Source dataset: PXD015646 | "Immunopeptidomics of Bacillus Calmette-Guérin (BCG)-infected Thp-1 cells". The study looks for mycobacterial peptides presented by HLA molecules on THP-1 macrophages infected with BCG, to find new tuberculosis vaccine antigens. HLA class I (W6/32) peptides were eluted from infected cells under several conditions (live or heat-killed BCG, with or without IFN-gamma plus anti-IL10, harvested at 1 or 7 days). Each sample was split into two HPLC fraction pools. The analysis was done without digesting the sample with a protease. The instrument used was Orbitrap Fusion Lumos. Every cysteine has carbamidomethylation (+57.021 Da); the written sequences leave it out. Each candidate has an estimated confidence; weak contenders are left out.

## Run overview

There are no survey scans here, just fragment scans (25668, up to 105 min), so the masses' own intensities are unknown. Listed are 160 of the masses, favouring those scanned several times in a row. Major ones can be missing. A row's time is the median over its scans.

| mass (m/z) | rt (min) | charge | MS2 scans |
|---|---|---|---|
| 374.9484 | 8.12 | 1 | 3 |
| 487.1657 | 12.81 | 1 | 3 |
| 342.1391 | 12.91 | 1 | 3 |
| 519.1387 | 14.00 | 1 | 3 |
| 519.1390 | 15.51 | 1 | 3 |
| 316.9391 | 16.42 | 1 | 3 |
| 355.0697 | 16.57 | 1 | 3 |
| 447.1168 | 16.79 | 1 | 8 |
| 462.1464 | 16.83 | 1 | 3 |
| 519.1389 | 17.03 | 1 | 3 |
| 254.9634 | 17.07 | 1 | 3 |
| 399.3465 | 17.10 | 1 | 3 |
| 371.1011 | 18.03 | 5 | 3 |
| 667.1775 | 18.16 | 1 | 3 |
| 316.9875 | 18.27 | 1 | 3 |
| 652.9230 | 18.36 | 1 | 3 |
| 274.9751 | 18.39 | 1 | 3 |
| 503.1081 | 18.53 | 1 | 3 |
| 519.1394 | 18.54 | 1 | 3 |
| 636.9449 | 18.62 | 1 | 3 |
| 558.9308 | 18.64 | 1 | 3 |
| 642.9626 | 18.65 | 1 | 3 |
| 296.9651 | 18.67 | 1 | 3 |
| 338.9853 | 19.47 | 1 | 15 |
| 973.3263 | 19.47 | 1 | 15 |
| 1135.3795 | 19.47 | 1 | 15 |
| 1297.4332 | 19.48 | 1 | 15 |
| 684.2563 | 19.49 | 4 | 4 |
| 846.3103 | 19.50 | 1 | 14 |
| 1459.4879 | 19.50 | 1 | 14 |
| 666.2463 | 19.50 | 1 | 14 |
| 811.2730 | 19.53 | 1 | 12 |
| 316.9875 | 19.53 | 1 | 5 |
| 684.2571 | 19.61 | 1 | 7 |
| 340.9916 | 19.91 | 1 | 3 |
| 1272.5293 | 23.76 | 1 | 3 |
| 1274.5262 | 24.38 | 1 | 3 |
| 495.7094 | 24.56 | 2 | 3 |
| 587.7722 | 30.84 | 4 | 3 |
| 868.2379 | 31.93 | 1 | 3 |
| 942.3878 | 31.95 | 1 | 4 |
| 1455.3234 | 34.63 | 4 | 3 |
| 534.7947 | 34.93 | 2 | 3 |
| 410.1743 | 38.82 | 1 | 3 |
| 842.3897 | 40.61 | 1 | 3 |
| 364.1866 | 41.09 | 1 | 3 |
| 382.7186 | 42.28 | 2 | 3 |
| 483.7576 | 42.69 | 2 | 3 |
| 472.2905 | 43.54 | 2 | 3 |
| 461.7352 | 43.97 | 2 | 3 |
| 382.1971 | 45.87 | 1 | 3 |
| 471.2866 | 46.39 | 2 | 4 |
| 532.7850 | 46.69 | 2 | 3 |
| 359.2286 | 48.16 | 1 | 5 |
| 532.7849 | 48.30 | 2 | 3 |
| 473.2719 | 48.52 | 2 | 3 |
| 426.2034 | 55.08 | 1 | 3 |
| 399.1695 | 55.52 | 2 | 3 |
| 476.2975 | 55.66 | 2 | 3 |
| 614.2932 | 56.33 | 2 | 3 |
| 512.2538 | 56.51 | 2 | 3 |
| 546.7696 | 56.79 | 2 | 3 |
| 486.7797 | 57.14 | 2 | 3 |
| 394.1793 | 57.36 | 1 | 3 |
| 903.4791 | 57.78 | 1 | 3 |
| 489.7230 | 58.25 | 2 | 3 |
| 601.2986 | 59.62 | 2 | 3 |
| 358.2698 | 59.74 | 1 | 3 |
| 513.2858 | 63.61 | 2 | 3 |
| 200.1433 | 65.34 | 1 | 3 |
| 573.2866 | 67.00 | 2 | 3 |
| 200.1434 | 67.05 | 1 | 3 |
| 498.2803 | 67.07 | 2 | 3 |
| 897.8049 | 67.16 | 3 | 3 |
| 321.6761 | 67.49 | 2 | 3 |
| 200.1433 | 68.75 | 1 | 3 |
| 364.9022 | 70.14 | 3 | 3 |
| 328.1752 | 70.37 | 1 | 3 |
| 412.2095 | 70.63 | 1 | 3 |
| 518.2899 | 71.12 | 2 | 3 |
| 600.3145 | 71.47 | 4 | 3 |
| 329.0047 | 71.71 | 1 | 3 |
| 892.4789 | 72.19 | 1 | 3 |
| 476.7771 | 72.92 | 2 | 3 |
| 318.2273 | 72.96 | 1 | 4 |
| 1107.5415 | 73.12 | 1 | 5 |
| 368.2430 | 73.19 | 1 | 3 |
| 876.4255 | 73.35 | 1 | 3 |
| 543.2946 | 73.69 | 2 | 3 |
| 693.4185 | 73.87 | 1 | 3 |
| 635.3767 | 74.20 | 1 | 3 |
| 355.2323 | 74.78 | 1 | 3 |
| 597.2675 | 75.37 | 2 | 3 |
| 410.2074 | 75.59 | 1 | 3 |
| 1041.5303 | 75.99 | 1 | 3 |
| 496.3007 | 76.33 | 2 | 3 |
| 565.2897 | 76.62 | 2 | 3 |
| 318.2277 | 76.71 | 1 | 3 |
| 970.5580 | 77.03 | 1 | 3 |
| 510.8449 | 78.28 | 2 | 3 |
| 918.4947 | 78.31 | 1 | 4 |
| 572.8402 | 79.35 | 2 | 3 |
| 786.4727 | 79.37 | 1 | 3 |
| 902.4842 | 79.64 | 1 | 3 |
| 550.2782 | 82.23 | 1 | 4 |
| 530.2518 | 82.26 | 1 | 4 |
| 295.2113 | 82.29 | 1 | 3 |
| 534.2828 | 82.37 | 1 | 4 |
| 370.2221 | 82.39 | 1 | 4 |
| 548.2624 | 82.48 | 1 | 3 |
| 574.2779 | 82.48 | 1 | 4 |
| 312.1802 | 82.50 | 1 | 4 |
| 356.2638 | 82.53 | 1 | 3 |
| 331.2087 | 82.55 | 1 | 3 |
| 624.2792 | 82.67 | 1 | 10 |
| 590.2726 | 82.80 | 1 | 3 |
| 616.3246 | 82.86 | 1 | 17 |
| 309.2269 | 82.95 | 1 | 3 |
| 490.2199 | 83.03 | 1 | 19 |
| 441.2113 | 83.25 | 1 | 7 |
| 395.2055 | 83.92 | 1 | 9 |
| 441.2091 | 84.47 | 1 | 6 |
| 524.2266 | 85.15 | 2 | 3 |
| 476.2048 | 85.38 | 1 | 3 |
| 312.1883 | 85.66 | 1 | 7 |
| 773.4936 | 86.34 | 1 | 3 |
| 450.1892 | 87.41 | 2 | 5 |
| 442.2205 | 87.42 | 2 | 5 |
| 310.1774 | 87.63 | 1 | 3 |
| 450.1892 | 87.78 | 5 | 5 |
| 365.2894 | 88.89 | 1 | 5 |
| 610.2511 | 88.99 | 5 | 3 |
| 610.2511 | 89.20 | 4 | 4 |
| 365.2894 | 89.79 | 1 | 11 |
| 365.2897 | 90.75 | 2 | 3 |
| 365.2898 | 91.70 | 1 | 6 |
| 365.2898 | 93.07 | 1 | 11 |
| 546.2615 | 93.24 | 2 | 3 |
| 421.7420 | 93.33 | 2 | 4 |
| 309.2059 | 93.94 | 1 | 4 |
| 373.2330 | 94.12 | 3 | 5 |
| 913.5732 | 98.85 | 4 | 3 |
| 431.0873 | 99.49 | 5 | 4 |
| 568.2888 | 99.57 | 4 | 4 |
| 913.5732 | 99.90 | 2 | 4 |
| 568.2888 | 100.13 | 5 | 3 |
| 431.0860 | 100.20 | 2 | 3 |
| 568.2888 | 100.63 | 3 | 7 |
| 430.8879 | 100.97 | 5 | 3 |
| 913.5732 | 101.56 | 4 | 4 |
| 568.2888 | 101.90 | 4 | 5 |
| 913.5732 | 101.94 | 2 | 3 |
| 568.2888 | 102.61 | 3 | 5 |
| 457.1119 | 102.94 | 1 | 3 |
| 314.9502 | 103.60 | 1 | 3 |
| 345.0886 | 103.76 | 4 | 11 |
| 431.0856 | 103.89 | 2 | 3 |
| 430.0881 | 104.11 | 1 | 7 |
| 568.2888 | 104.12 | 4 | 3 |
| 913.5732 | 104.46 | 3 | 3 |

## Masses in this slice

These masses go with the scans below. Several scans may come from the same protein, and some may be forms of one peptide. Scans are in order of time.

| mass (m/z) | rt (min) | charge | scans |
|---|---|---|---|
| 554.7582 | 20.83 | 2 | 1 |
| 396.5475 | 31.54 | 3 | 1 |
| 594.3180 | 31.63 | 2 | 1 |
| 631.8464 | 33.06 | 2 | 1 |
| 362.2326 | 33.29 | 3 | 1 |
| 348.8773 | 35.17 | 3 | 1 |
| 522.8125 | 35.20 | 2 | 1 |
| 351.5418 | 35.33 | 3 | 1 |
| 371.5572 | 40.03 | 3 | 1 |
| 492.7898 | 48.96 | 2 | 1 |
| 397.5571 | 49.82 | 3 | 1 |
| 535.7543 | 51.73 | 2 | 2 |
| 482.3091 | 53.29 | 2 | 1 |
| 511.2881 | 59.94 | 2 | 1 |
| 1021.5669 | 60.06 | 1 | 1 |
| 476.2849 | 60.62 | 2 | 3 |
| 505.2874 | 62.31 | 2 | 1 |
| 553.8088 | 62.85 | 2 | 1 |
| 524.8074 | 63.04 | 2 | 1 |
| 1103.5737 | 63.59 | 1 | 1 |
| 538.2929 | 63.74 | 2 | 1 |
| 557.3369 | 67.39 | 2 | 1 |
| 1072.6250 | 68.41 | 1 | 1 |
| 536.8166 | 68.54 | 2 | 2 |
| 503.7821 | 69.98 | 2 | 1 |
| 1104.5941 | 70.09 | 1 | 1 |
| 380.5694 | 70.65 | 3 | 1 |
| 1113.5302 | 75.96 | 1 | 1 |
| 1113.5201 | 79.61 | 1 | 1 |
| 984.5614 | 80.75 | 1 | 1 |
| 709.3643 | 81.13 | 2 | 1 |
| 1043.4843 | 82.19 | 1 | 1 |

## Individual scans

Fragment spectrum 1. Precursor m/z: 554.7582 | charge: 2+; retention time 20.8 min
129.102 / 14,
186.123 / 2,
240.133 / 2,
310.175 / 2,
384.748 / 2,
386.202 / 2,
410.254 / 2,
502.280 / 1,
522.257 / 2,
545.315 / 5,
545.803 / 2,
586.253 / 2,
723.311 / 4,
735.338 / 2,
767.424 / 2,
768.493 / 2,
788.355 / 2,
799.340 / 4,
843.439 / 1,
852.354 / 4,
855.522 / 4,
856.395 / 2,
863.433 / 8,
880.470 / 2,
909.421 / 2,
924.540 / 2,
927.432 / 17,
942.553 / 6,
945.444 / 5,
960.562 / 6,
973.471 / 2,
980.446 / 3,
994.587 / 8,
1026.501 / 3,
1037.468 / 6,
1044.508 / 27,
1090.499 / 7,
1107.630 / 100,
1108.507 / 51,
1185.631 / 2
Candidate sequences: {"AGKEHM[+15.9949]EKY": 0.90}
Annotated peaks: 240.133 b3-NH3 | 310.175 y2 | 386.202 b4 | 522.257 y4-CH4SO | 586.253 y4 | 723.311 y5 | 735.338 b7-CH4SO | 788.355 y6-CH4SO | 799.340 b7 | 852.354 y6 | 863.433 b8-CH4SO | 909.421 b8-H2O | 927.432 b8 | 973.471 y8-CH4SO | 980.446 y7 | 1037.468 y8 | 1108.507 precursor

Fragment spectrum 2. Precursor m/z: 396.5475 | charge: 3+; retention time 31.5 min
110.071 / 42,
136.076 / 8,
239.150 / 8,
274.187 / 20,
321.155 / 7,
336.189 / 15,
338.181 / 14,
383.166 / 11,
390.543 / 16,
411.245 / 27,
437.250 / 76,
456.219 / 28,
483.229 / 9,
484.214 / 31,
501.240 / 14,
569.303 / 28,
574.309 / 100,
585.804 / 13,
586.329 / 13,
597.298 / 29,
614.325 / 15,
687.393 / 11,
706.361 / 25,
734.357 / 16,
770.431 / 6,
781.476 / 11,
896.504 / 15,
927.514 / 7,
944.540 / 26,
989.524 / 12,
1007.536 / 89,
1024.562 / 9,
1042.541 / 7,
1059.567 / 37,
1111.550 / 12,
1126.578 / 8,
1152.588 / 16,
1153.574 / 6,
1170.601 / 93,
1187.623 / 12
Candidate sequences: {"QDRTLHVRY": 0.99}
Annotated peaks: 110.071 imm. H | 136.076 imm. Y | 321.155 y2-NH3 | 338.181 y2 | 383.166 b3-NH3 | 390.543 precursor-H2O^3 | 437.250 y3 | 483.229 b4-H2O | 484.214 b4-NH3 | 501.240 b4 | 574.309 y4 | 586.329 a5 | 597.298 b5-NH3 | 614.325 b5 | 687.393 y5 | 734.357 b6-NH3 | 770.431 y6-H2O | 927.514 y7-NH3 | 944.540 y7 | 989.524 b8-NH3 | 1042.541 y8-NH3 | 1059.567 y8 | 1187.623 precursor

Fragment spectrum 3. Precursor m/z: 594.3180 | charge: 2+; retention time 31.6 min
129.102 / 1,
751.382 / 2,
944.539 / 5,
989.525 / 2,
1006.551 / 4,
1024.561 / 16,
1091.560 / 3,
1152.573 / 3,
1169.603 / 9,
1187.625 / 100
Candidate sequences: {"QDRTLHVRY": 0.90}
Annotated peaks: 751.382 b6 | 944.539 y7 | 989.525 b8-NH3 | 1006.551 b8 | 1187.625 precursor

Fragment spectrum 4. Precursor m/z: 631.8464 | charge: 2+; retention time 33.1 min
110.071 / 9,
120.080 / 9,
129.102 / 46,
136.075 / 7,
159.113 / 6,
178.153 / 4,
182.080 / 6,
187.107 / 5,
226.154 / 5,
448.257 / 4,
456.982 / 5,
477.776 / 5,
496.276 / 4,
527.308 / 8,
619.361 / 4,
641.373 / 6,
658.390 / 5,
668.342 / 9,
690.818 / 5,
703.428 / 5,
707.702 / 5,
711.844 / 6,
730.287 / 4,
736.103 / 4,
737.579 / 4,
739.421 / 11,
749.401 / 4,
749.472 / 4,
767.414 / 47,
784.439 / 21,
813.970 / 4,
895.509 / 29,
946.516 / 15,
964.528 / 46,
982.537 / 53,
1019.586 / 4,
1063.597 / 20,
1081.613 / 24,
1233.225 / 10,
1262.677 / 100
Candidate sequences: {"NPRVSNVKSVY": 0.90}
Annotated peaks: 136.075 imm. Y | 159.113 int(VS-CO) | 182.080 y1 | 187.107 int(VS) | 448.257 b8^2 | 496.276 y4 | 668.342 b6 | 739.421 a7 | 749.401 b7-H2O | 767.414 b7 | 895.509 b8 | 964.528 b9-H2O | 982.537 b9 | 1063.597 b10-H2O | 1081.613 b10 | 1262.677 precursor

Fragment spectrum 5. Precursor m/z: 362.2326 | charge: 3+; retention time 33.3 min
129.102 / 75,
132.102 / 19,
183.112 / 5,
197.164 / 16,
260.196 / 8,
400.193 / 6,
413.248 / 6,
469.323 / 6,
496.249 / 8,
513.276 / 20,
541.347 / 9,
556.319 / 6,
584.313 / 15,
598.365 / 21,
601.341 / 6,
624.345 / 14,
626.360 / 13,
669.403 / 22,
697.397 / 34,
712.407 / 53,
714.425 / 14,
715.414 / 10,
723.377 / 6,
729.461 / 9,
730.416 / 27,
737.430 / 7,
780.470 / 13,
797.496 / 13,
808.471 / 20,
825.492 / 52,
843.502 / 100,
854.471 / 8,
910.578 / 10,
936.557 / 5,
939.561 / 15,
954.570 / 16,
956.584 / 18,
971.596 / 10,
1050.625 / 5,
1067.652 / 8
Candidate sequences: {"KLNERLAKL": 0.99}
Annotated peaks: 132.102 y1 | 260.196 y2 | 400.193 int(NER) | 413.248 b7^2 | 469.323 int(RLAK) | 513.276 int(LNER) | 624.345 b5-NH3 | 729.461 y6 | 737.430 b6-NH3 | 797.496 a7 | 808.471 b7-NH3 | 825.492 b7 | 843.502 y7 | 936.557 b8-NH3 | 939.561 y8-NH3 | 956.584 y8

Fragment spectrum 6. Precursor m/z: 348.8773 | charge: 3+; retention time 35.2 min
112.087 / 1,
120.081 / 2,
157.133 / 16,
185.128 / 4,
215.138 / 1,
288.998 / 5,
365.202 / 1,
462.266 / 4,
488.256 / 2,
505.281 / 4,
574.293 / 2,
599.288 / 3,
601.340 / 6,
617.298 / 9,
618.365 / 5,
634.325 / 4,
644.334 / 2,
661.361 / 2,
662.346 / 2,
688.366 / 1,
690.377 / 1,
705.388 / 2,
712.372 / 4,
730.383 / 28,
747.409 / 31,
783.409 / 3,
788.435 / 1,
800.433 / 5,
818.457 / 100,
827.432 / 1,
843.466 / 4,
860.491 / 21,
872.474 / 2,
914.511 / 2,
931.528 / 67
Candidate sequences: {"IAIERSSRL": 0.99}
Annotated peaks: 112.087 imm. R-NH3 | 157.133 a2 | 185.128 b2 | 365.202 y6-H2O^2 | 462.266 y4 | 601.340 y5-NH3 | 618.365 y5 | 730.383 y6-NH3 | 747.409 y6 | 843.466 y7-NH3 | 860.491 y7 | 914.511 y8-NH3 | 931.528 y8

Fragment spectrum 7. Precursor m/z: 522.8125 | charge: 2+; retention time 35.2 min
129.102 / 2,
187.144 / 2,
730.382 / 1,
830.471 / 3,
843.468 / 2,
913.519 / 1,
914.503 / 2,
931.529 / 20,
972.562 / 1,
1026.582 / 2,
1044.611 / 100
Candidate sequences: {"IAIERSSRL": 0.90}
Annotated peaks: 730.382 y6-NH3 | 843.468 y7-NH3 | 913.519 b8 | 914.503 y8-NH3 | 931.529 y8 | 1044.611 precursor

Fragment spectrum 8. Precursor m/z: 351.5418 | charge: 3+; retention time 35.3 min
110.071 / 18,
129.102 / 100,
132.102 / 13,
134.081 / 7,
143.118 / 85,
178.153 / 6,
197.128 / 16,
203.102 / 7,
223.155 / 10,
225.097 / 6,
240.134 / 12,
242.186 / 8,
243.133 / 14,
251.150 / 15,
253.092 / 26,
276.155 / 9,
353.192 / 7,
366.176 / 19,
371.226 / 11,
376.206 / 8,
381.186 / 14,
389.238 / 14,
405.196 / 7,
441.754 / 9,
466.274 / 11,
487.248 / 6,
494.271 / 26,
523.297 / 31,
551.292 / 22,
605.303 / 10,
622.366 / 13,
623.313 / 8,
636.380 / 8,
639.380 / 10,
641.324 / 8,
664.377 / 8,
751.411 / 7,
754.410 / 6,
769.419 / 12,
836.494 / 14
Candidate sequences: {"GLKDHIKEI": 0.50, "GLKDHLKEI": 0.50}
Annotated peaks (first sequence): 110.071 imm. H | 132.102 y1 | 143.118 a2 | 243.133 y2-H2O | 366.176 int(DHI) | 371.226 y3-H2O | 381.186 int(KDH) | 389.238 y3 | 441.754 y7^2 | 494.271 int(LKDH) | 523.297 a5 | 551.292 b5 | 636.380 a6 | 639.380 y5 | 664.377 b6 | 754.410 y6

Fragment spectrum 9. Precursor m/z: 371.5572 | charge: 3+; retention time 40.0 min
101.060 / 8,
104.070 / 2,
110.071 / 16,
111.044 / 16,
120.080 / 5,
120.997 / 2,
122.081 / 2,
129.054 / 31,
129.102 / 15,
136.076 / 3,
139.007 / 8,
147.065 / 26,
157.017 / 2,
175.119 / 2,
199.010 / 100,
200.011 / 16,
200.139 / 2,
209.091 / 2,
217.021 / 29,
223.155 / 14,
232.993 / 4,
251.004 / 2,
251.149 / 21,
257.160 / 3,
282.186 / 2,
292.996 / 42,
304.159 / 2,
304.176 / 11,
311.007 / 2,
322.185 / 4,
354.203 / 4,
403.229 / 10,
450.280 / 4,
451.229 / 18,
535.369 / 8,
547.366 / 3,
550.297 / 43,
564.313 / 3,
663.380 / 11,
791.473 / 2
Candidate sequences: {"HLAKIFERV": 0.99}
Annotated peaks: 110.071 imm. H | 120.080 imm. F | 223.155 a2 | 251.149 b2 | 257.160 y2-NH3 | 282.186 b5^2 | 304.176 b3-H2O | 322.185 b3 | 403.229 y3 | 450.280 b4 | 550.297 y4 | 663.380 y5 | 791.473 y6

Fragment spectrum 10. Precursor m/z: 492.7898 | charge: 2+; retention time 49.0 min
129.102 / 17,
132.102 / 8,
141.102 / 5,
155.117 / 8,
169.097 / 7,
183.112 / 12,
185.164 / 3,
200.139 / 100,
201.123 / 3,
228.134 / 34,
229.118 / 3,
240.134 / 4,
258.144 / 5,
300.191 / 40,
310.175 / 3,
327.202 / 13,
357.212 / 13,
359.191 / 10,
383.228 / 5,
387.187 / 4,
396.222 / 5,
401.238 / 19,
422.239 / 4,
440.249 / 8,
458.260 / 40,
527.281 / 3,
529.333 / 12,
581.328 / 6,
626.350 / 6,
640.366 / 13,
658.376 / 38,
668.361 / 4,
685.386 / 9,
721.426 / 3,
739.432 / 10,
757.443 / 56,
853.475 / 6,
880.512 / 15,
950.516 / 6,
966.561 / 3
Candidate sequences: {"NLVEKTPAL": 0.99}
Annotated peaks: 132.102 y1 | 141.102 int(PA-CO) | 169.097 int(PA) | 200.139 a2 | 201.123 int(VE-CO) | 228.134 b2 | 229.118 int(VE) | 240.134 int(EK-H2O) | 258.144 int(EK) | 300.191 y3 | 310.175 b3-NH3 | 327.202 b3 | 357.212 int(VEK) | 359.191 int(EKT) | 383.228 y4-H2O | 401.238 y4 | 458.260 int(VEKT) | 529.333 y5 | 640.366 y6-H2O | 658.376 y6 | 668.361 b6-NH3 | 685.386 b6 | 739.432 y7-H2O | 757.443 y7 | 853.475 b8

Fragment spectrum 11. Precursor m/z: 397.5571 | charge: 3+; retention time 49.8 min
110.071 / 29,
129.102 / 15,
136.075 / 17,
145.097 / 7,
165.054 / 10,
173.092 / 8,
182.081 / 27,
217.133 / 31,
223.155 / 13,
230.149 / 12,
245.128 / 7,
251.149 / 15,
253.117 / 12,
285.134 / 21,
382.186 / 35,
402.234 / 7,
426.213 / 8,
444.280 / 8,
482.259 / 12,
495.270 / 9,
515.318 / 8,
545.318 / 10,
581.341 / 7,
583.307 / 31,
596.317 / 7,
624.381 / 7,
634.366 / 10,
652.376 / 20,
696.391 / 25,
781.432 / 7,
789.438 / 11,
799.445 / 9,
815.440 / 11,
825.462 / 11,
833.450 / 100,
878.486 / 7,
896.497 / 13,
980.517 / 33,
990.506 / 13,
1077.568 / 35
Candidate sequences: {"LPFHITKTAY": 0.80, "PFHITKTAYL": 0.20}
Annotated peaks (first sequence): 110.071 imm. H | 136.075 imm. Y | 145.097 int(TA-CO) | 173.092 int(TA) | 182.081 y1 | 217.133 int(PF-CO) | 223.155 int(HI-CO) | 230.149 int(TK) | 245.128 int(PF) | 251.149 int(HI) | 253.117 y2 | 285.134 int(FH) | 382.186 int(PFH) | 402.234 int(TKTA) | 444.280 int(ITKT) | 482.259 y4 | 495.270 b4 | 583.307 y5 | 596.317 int(PFHIT) | 696.391 y6 | 815.440 y7-H2O | 833.450 y7 | 980.517 y8 | 1077.568 y9

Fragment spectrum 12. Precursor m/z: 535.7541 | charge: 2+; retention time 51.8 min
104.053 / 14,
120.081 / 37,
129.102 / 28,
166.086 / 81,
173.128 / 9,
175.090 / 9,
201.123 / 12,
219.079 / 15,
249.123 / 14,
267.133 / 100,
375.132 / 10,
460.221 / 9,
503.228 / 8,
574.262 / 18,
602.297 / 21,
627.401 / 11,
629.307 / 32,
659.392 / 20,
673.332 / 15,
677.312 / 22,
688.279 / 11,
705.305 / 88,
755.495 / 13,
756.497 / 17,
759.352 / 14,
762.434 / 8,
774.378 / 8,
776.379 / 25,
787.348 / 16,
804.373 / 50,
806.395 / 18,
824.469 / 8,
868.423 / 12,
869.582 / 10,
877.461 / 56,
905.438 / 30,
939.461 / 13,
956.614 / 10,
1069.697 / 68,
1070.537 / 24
Candidate sequences: {"MAKENMVTF": 0.99}
Annotated peaks: 104.053 imm. M | 120.081 imm. F | 166.086 y1 | 173.128 int(VT-CO) | 175.090 a2 | 201.123 int(VT) | 249.123 y2-H2O | 267.133 y2 | 375.132 int(ENM) | 460.221 b4 | 503.228 int(KENM) | 574.262 b5 | 677.312 a6 | 688.279 b6-NH3 | 705.305 b6 | 776.379 a7 | 787.348 b7-NH3 | 804.373 b7 | 868.423 y7 | 939.461 y8

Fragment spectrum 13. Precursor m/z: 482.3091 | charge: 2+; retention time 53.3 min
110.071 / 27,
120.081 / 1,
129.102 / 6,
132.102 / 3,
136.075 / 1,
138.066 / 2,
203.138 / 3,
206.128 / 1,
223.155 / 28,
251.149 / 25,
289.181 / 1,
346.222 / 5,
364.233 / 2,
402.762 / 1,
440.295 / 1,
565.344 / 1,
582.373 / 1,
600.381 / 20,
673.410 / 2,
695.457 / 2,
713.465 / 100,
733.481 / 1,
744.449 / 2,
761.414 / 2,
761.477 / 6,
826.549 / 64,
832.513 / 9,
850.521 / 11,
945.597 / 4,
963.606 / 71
Candidate sequences: {"HLLGRLAAI": 0.99}
Annotated peaks: 110.071 imm. H | 132.102 y1 | 203.138 y2 | 223.155 a2 | 251.149 b2 | 289.181 b5^2 | 346.222 b3-H2O | 364.233 b3 | 440.295 int(LLGR) | 600.381 y6 | 673.410 b6-NH3 | 713.465 y7 | 733.481 a7 | 744.449 b7-NH3 | 761.477 b7 | 826.549 y8 | 832.513 b8 | 963.606 precursor

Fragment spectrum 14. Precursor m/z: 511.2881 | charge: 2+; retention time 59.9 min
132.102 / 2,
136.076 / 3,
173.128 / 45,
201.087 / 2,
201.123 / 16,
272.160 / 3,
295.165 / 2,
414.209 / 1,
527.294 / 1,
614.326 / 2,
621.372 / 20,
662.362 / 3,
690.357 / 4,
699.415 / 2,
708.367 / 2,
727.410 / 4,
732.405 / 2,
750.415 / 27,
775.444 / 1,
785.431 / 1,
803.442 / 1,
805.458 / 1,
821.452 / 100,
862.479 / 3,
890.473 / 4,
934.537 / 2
Candidate sequences: {"SLAEGRLYL": 0.99}
Annotated peaks: 132.102 y1 | 136.076 imm. Y | 173.128 a2 | 201.087 int(AE) | 201.123 b2 | 272.160 b3 | 295.165 y2 | 414.209 int(AEGR) | 614.326 b6 | 621.372 y5 | 699.415 a7 | 727.410 b7 | 732.405 y6-H2O | 750.415 y6 | 803.442 y7-H2O | 821.452 y7 | 862.479 a8 | 890.473 b8 | 934.537 y8

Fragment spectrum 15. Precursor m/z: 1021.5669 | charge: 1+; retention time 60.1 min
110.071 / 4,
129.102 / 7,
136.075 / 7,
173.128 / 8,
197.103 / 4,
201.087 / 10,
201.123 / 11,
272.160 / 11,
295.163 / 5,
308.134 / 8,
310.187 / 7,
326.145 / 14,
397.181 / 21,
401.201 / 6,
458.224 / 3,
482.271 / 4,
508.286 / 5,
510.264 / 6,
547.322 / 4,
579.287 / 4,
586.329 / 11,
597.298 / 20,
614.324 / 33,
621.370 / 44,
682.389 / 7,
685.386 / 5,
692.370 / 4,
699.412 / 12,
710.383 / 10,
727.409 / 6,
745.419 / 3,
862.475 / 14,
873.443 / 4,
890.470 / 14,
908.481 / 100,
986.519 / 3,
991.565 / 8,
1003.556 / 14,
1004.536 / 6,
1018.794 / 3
Same neutral mass as scan 14, in a different charge state and at about the same time. Recurring here: scan 14's b2, b3, b6, b7, b8, y2 and y5.
Candidate sequences: {"SLAEGRLYL": 0.98}
Annotated peaks: 136.075 imm. Y | 173.128 a2 | 201.087 int(AE) | 201.123 b2 | 272.160 b3 | 295.163 y2 | 401.201 b4 | 458.224 b5 | 547.322 y4-NH3 | 586.329 a6 | 597.298 b6-NH3 | 614.324 b6 | 621.370 y5 | 699.412 a7 | 710.383 b7-NH3 | 727.409 b7 | 862.475 a8 | 873.443 b8-NH3 | 890.470 b8 | 1003.556 precursor-H2O | 1004.536 precursor-NH3

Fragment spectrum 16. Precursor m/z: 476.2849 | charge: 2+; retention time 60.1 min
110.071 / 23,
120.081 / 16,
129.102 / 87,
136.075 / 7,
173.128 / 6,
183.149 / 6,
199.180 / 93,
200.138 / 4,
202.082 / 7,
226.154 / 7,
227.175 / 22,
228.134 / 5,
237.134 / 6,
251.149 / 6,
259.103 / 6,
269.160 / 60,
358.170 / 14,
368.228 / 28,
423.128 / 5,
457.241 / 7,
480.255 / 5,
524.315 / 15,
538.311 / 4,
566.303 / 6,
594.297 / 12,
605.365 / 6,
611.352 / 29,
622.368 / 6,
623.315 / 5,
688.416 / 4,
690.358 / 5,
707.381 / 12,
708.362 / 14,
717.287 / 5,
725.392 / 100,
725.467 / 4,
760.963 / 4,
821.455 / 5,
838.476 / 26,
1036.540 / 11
Candidate sequences: {"LLNSGVVHL": 0.99}
Annotated peaks: 110.071 imm. H | 199.180 a2 | 200.138 int(LN-CO) | 202.082 int(NS) | 227.175 b2 | 228.134 int(LN) | 237.134 int(VH) | 251.149 y2-H2O | 259.103 int(NSG) | 269.160 y2 | 358.170 int(NSGV) | 368.228 y3 | 524.315 y5 | 611.352 y6 | 707.381 y7-H2O | 708.362 y7-NH3 | 725.392 y7 | 821.455 y8-NH3 | 838.476 y8

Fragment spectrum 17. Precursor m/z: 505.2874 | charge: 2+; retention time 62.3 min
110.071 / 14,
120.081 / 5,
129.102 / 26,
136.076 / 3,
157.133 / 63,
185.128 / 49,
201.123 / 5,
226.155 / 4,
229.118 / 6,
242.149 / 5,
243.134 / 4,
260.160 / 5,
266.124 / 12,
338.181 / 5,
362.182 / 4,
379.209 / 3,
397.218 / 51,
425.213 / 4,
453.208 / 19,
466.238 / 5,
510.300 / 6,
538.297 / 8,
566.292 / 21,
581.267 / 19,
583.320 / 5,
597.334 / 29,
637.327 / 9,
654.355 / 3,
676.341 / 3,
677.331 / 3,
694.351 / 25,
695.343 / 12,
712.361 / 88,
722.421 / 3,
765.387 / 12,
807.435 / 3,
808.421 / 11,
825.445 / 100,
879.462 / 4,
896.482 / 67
Candidate sequences: {"LAIDSIHQL": 0.99}
Annotated peaks: 110.071 imm. H | 157.133 a2 | 185.128 b2 | 201.123 int(SI) | 229.118 int(ID) | 242.149 y2-H2O | 243.134 y2-NH3 | 260.160 y2 | 266.124 int(HQ) | 338.181 int(SIH) | 379.209 y3-H2O | 397.218 y3 | 453.208 int(DSIH) | 466.238 int(SIHQ) | 510.300 y4 | 597.334 y5 | 694.351 y6-H2O | 712.361 y6 | 807.435 y7-H2O | 808.421 y7-NH3 | 825.445 y7 | 879.462 y8-NH3 | 896.482 y8

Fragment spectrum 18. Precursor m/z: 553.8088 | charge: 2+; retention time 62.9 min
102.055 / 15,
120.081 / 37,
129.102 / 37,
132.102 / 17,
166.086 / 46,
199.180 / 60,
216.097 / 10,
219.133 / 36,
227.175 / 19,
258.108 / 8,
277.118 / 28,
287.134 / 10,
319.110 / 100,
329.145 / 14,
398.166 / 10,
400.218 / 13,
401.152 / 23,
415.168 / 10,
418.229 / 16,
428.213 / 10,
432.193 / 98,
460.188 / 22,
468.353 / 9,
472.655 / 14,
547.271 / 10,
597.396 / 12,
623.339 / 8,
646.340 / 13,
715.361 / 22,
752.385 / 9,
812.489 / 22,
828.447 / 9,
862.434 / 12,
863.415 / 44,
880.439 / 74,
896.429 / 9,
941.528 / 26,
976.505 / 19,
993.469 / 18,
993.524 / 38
Candidate sequences: {"LLKLETNEF": 0.99}
Annotated peaks: 102.055 imm. E | 120.081 imm. F | 166.086 y1 | 199.180 a2 | 216.097 int(TN) | 227.175 b2 | 277.118 y2-H2O | 468.353 b4 | 597.396 b5 | 812.489 b7 | 862.434 y7-H2O | 863.415 y7-NH3 | 880.439 y7 | 941.528 b8 | 976.505 y8-NH3 | 993.524 y8

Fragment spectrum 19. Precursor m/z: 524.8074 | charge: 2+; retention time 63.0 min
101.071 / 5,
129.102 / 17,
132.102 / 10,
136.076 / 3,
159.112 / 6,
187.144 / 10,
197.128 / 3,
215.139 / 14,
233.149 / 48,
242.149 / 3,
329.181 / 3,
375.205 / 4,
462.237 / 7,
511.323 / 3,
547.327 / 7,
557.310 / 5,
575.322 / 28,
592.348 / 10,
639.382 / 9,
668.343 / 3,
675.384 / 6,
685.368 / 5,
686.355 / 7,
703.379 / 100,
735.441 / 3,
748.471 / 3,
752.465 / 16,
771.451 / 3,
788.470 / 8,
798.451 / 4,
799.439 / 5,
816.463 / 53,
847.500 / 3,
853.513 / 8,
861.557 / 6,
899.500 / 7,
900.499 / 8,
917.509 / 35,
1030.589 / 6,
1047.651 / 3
Candidate sequences: {"KM[+15.9949]VSIQITL": 0.99}
Annotated peaks: 101.071 imm. Q | 132.102 y1 | 215.139 y2-H2O | 233.149 y2 | 242.149 int(IQ) | 329.181 int(SIQ) | 375.205 b3 | 462.237 b4 | 511.323 b5-CH4SO | 547.327 a5 | 557.310 b5-H2O | 575.322 b5 | 639.382 b6-CH4SO | 675.384 a6 | 685.368 b6-H2O | 686.355 b6-NH3 | 703.379 b6 | 752.465 b7-CH4SO | 788.470 a7 | 798.451 b7-H2O | 799.439 b7-NH3 | 816.463 b7 | 853.513 b8-CH4SO | 899.500 b8-H2O | 900.499 b8-H2O M+1 | 917.509 b8

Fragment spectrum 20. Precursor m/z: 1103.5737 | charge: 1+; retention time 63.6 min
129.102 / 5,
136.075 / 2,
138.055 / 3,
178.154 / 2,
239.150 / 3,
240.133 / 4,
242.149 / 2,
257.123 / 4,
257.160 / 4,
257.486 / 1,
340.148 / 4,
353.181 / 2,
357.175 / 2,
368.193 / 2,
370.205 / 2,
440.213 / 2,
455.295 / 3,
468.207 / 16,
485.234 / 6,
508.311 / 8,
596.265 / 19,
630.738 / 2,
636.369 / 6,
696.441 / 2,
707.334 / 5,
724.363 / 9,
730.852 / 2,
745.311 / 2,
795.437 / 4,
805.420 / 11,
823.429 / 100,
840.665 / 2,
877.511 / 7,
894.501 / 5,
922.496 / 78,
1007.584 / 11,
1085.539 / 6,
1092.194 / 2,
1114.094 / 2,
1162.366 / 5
Candidate sequences: {"[-17.0265]-QDLQQKVVY": 0.99}
Annotated peaks: 136.075 imm. Y | 242.149 int(LQ) | 257.123 int(QQ) | 257.160 int(QK) | 340.148 b3 | 357.175 int(DLQ) | 370.205 int(LQQ) | 440.213 a4 | 455.295 int(QKVV) | 468.207 b4 | 485.234 int(DLQQ) | 508.311 y4 | 596.265 b5 | 636.369 y5 | 707.334 b6-NH3 | 724.363 b6 | 795.437 a7 | 805.420 b7-H2O | 823.429 b7 | 877.511 y7 | 894.501 a8 | 922.496 b8

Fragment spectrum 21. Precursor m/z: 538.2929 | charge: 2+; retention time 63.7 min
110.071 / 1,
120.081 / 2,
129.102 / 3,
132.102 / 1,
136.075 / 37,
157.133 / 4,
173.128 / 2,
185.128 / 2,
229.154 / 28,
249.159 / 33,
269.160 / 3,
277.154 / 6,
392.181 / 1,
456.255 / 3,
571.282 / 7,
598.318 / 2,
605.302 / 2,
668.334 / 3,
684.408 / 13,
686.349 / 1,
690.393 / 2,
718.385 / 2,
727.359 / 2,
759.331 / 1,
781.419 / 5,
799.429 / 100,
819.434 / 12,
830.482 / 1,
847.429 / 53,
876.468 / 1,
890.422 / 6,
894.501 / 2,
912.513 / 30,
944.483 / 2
Candidate sequences: {"YLDGRLEPL": 0.99}
Annotated peaks: 132.102 y1 | 136.075 imm. Y | 229.154 y2 | 249.159 a2 | 277.154 b2 | 392.181 b3 | 456.255 int(GRLE) | 605.302 b5 | 684.408 y6 | 690.393 a6 | 718.385 b6 | 781.419 y7-H2O | 799.429 y7 | 819.434 a7 | 847.429 b7 | 894.501 y8-H2O | 912.513 y8 | 944.483 b8

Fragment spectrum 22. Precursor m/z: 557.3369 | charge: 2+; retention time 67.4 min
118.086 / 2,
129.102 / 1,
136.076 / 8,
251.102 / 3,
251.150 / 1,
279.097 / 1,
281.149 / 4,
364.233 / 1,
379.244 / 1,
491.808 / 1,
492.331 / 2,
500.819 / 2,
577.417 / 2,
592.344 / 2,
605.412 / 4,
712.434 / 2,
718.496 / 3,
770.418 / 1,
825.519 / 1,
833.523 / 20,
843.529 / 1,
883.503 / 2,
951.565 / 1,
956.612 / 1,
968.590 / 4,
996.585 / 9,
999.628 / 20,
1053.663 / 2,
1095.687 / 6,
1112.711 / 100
Candidate sequences: {"KLHLILDYV": 0.99}
Annotated peaks: 118.086 y1 | 136.076 imm. Y | 281.149 y2 | 364.233 int(LHL) | 379.244 b3 | 492.331 b4 | 577.417 a5 | 605.412 b5 | 718.496 b6 | 833.523 b7 | 968.590 a8 | 996.585 b8

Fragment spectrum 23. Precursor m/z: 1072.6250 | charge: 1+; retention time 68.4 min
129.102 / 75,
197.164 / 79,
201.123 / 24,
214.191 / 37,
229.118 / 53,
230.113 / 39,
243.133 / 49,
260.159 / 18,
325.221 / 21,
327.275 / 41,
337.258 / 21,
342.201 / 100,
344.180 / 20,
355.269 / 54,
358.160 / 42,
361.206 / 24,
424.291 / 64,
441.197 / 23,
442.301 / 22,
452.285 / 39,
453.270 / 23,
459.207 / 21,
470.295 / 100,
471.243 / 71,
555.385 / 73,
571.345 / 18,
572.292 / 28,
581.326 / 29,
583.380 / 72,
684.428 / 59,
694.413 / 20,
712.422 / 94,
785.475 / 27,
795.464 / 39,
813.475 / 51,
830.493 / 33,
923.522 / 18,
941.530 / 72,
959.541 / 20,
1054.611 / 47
Candidate sequences: {"KILDLETQL": 0.99}
Annotated peaks: 201.123 int(LD-CO) | 214.191 a2 | 229.118 int(LD) | 230.113 int(TQ) | 243.133 int(LE) | 260.159 y2 | 327.275 a3 | 342.201 int(ILD) | 344.180 int(LET) | 355.269 b3 | 358.160 int(DLE) | 361.206 y3 | 442.301 a4 | 452.285 b4-H2O | 453.270 b4-NH3 | 459.207 int(DLET) | 470.295 b4 | 471.243 int(LDLE) | 555.385 a5 | 583.380 b5 | 684.428 a6 | 694.413 b6-H2O | 712.422 b6 | 785.475 a7 | 795.464 b7-H2O | 813.475 b7 | 923.522 b8-H2O | 941.530 b8 | 1054.611 precursor-H2O

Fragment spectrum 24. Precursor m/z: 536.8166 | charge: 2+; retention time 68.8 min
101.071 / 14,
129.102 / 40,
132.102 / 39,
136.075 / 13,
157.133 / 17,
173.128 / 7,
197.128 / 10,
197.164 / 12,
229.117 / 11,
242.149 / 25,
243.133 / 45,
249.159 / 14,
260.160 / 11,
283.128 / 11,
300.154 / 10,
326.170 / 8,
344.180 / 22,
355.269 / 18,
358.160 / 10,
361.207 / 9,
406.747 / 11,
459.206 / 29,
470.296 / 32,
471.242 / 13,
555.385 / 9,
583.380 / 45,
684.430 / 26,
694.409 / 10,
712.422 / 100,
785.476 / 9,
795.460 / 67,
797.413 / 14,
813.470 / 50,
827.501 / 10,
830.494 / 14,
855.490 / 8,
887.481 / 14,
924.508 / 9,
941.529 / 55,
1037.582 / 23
The same neutral mass as scan 23, at another charge and at about the same time. Recurring here: that scan's b3, b4, b5, b6, b7, b8, y2 and y3.
Candidate sequences: {"KILDLETQL": 0.99}
Annotated peaks: 101.071 imm. Q | 132.102 y1 | 229.117 int(LD) | 242.149 y2-H2O | 243.133 y2-NH3 | 260.160 y2 | 344.180 y3-NH3 | 355.269 b3 | 358.160 int(DLE) | 361.207 y3 | 459.206 int(DLET) | 470.296 b4 | 471.242 int(LDLE) | 555.385 a5 | 583.380 b5 | 684.430 a6 | 694.409 b6-H2O | 712.422 b6 | 785.476 a7 | 795.460 b7-H2O | 813.470 b7 | 924.508 b8-NH3 | 941.529 b8

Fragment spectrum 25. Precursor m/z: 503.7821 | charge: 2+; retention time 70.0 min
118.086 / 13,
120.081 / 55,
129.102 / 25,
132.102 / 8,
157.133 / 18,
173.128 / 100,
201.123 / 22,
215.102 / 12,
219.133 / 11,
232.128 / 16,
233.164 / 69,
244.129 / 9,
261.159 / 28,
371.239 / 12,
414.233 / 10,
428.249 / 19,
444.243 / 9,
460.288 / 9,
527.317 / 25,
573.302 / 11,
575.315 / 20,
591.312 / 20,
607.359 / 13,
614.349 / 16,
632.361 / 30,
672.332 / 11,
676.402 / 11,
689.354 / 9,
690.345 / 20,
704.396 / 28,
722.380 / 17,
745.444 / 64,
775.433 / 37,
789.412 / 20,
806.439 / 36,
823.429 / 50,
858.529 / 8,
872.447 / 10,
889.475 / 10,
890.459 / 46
Candidate sequences: {"SLDKFLANV": 0.99}
Annotated peaks: 118.086 y1 | 120.081 imm. F | 173.128 a2 | 201.123 b2 | 215.102 y2-NH3 | 232.128 y2 | 233.164 int(FL-CO) | 244.129 int(DK) | 261.159 int(FL) | 444.243 b4 | 460.288 int(KFLA) | 573.302 b5-H2O | 591.312 b5 | 676.402 a6 | 704.396 b6 | 775.433 b7 | 789.412 y7-NH3 | 806.439 y7 | 872.447 b8-NH3 | 889.475 b8

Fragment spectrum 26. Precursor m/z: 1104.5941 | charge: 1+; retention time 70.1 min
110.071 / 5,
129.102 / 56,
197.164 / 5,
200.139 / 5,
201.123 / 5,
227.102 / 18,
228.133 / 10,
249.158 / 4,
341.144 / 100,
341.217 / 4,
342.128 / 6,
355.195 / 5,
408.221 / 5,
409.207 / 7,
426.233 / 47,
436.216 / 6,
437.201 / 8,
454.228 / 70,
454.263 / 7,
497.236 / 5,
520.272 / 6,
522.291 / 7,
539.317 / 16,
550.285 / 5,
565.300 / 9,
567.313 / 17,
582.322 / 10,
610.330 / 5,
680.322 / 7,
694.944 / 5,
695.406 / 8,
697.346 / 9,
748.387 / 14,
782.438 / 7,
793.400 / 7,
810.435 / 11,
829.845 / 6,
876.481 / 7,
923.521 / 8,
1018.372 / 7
Candidate sequences: {"DLKPENILY": 0.50, "DLKPENLLY": 0.50}
Annotated peaks (first sequence): 201.123 a2 | 454.263 b4 | 522.291 y4 | 565.300 b5-H2O | 680.322 b6-NH3 | 697.346 b6 | 748.387 y6 | 782.438 a7 | 810.435 b7 | 876.481 y7 | 923.521 b8

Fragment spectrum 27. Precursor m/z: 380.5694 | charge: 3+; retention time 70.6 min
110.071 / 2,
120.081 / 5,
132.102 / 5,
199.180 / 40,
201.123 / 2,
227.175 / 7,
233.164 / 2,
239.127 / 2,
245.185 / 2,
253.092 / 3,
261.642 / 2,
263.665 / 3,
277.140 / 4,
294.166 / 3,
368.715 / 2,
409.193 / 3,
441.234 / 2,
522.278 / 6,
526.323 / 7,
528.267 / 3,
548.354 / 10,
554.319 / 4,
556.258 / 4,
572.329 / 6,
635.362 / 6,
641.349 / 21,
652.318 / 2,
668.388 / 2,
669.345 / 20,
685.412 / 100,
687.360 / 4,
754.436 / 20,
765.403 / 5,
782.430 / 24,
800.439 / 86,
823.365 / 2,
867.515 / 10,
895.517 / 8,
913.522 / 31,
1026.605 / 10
Candidate sequences: {"LLIDHRFLL": 0.85}
Annotated peaks: 110.071 imm. H | 120.081 imm. F | 132.102 y1 | 199.180 a2 | 227.175 b2 | 245.185 y2 | 253.092 int(DH) | 294.166 int(HR) | 409.193 int(DHR) | 441.234 int(HRF) | 522.278 int(IDHR) | 548.354 y4 | 554.319 int(HRFL) | 556.258 int(DHRF) | 668.388 y5-NH3 | 685.412 y5 | 782.430 y6-H2O | 800.439 y6 | 867.515 a7 | 895.517 b7 | 913.522 y7 | 1026.605 y8

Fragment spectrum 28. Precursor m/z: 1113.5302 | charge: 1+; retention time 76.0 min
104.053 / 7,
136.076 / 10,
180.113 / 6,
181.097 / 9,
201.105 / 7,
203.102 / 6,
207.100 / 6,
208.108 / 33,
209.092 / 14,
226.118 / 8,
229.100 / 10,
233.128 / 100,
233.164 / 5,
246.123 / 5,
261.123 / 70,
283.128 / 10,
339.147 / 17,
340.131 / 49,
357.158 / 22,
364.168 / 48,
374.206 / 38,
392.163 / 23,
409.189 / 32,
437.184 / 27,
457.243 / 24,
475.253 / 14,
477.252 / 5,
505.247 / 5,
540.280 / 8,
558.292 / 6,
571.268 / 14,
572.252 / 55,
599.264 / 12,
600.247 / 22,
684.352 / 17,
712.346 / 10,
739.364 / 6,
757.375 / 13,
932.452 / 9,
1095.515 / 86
Candidate sequences: {"QPMPYLTTY": 0.99}
Annotated peaks: 104.053 imm. M | 136.076 imm. Y | 226.118 b2 | 283.128 y2 | 357.158 b3 | 374.206 int(PYL) | 392.163 int(MPY) | 437.184 b4-NH3 | 475.253 int(PYLT) | 505.247 int(MPYL) | 599.264 b5-H2O | 600.247 b5-NH3 | 712.346 b6-H2O | 739.364 y6-H2O | 757.375 y6 | 932.452 b8 | 1095.515 precursor-H2O

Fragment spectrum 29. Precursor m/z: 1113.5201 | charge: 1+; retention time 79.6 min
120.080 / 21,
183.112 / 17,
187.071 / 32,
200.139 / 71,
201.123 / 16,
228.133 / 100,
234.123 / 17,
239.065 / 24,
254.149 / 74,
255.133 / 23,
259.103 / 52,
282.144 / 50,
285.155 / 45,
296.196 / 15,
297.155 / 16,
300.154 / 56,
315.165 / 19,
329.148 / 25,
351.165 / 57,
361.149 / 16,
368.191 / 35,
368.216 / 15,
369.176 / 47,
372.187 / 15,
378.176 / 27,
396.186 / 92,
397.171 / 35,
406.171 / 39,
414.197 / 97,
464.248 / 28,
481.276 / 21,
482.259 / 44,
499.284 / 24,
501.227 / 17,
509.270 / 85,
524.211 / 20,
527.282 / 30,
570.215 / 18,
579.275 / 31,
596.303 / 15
Candidate sequences: {"EGINISGNFY": 0.99}
Annotated peaks: 120.080 imm. F | 187.071 b2 | 259.103 int(SGN) | 285.155 int(GIN) | 297.155 int(NIS-H2O) | 300.154 b3 | 315.165 int(NIS) | 329.148 y2 | 372.187 int(NISG) | 406.171 int(SGNF) | 414.197 b4 | 499.284 a5 | 509.270 b5-H2O | 527.282 b5 | 570.215 y5-NH3 | 596.303 b6-H2O

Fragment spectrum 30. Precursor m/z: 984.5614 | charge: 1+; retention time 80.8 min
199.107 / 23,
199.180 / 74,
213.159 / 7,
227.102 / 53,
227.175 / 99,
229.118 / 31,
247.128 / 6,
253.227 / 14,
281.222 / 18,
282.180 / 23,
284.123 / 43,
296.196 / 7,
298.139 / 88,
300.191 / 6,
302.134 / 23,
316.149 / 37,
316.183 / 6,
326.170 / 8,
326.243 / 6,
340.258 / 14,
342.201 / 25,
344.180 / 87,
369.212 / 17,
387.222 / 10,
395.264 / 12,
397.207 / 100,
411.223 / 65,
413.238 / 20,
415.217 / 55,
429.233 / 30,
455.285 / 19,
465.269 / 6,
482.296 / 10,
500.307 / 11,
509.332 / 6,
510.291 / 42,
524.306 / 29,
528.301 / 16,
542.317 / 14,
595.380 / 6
Candidate sequences: {"LVLESVPDI": 0.45, "IIIDSVPEV": 0.40}
Annotated peaks (first sequence): 213.159 b2 | 229.118 y2-H2O | 247.128 y2 | 326.170 y3-H2O | 326.243 b3 | 344.180 y3 | 455.285 b4 | 524.306 b5-H2O | 542.317 b5

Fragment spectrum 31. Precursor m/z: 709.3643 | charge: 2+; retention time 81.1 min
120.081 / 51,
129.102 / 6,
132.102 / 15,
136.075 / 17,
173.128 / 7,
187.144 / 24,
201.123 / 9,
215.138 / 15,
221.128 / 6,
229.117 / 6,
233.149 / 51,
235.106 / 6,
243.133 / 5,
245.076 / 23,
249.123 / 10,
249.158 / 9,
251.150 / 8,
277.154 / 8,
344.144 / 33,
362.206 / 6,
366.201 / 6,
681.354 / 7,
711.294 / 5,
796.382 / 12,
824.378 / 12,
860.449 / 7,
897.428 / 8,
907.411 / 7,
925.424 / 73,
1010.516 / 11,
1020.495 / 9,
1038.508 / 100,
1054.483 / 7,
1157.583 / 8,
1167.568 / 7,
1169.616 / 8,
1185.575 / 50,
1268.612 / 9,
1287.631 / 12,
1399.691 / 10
Candidate sequences: {"TLSLHEDELFTL": 0.99}
Annotated peaks: 120.081 imm. F | 132.102 y1 | 173.128 int(LS-CO) | 187.144 a2 | 201.123 int(LS) | 215.138 b2 | 221.128 int(FT-CO) | 233.149 y2 | 243.133 int(EL) | 245.076 int(ED) | 249.123 int(FT) | 251.150 int(LH) | 362.206 y3-H2O | 681.354 b6 | 796.382 b7 | 897.428 a8 | 907.411 b8-H2O | 925.424 b8 | 1010.516 a9 | 1020.495 b9-H2O | 1038.508 b9 | 1157.583 a10 | 1167.568 b10-H2O | 1185.575 b10 | 1268.612 b11-H2O

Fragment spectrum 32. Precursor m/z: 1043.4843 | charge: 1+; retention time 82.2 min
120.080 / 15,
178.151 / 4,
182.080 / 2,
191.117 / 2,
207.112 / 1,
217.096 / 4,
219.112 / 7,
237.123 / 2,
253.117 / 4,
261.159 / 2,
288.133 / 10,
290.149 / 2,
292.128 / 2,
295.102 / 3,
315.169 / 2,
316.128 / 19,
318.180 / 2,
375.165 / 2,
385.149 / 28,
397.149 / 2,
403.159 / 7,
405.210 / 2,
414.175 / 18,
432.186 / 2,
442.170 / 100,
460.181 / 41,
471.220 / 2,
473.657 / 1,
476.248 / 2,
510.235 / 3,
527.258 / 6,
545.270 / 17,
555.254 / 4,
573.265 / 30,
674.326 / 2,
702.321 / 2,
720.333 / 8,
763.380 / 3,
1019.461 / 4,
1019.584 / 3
Candidate sequences: {"[-17.0265]-QGFSGLFAAY": 0.99}
Annotated peaks: 120.080 imm. F | 182.080 y1 | 191.117 int(FA-CO) | 219.112 int(FA) | 253.117 y2 | 261.159 int(LF) | 288.133 a3 | 290.149 int(FAA) | 292.128 int(GFS) | 316.128 b3 | 318.180 int(GLF) | 375.165 a4 | 403.159 b4 | 405.210 int(FSGL) | 432.186 a5 | 442.170 b5-H2O | 460.181 b5 | 471.220 y4 | 545.270 a6 | 555.254 b6-H2O | 573.265 b6 | 702.321 b7-H2O | 720.333 b7

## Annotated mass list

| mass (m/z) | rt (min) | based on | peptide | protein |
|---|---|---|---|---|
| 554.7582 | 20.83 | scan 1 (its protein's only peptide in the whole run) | AGKEHM[+15.9949]EKY | SCP2 (rests on one peptide) |
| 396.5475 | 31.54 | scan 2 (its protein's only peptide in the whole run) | QDRTLHVRY | PIGM (rests on one peptide) |
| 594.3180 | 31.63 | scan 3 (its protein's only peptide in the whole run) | QDRTLHVRY | PIGM (rests on one peptide) |
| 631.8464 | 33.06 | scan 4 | NPRVSNVKSVY | MCM4 |
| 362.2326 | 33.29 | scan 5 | KLNERLAKL | HSPD1 |
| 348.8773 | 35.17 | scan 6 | IAIERSSRL | NGLY1 |
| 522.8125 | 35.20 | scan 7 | IAIERSSRL | NGLY1 |
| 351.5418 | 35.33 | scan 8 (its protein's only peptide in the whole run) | GLKDHIKEI (I or L uncertain) | GFPT1 (or a close relative) (rests on one peptide) |
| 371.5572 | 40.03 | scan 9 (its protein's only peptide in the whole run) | HLAKIFERV | COQ8A (rests on one peptide) |
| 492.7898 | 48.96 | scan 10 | NLVEKTPAL | ATP5MG (or a close relative) |
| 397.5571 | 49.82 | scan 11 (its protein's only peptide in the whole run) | LPFHITKTAY (uncertain) | P2RY6, if the peptide is right (rests on one peptide) |
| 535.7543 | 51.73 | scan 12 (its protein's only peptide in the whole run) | MAKENMVTF | PLPPR3 (rests on one peptide) |
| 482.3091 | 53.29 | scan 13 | HLLGRLAAI | RPL13A |
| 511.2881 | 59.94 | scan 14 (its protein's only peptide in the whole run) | SLAEGRLYL | ARMC9 (rests on one peptide) |
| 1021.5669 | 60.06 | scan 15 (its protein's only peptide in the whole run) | SLAEGRLYL | ARMC9 (rests on one peptide) |
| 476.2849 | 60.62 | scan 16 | LLNSGVVHL | AHCTF1 |
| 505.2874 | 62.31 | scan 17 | LAIDSIHQL | CDC42BPB (or a close relative) |
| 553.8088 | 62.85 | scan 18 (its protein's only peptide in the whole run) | LLKLETNEF | IKBIP (rests on one peptide) |
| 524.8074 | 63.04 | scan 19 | KM[+15.9949]VSIQITL | AP3B1 |
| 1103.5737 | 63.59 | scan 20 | [-17.0265]-QDLQQKVVY | CD68 |
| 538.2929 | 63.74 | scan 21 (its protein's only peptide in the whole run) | YLDGRLEPL | CEBPA (rests on one peptide) |
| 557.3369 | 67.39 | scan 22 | KLHLILDYV | RPS6KA4 |
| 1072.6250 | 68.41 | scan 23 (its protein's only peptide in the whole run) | KILDLETQL | ODF2 (rests on one peptide) |
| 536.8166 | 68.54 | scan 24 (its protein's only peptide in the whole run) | KILDLETQL | ODF2 (rests on one peptide) |
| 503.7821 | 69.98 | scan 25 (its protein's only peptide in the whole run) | SLDKFLANV | HBA of Bos taurus (or a close relative), a contaminant (rests on one peptide) |
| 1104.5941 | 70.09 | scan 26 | DLKPENILY (I or L uncertain) | RPS6KA4 (or a close relative) |
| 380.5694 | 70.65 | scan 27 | LLIDHRFLL | PIK3CG |
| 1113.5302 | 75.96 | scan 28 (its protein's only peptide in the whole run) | QPMPYLTTY | YTHDF3 (rests on one peptide) |
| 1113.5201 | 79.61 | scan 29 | EGINISGNFY | RPL13A |
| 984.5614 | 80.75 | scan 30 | LVLESVPDI (only a guess) | - |
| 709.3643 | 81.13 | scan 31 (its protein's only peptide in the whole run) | TLSLHEDELFTL | GALC (rests on one peptide) |
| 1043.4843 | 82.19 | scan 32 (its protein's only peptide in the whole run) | [-17.0265]-QGFSGLFAAY | VPS18 (rests on one peptide) |

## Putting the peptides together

- Scans 13 and 29: 2 peptides of Large ribosomal subunit protein uL13 (RPL13A, P40429, Homo sapiens). These scans cover residues 14-22 and 39-48 of its 203 residues.
- Scans 22 and 26: 2 peptides of Ribosomal protein S6 kinase alpha-4 (RPS6KA4, O75676, Homo sapiens). These scans cover residues 110-118 and 530-538 of its 772 residues. 1 of the peptides could also come from a close relative.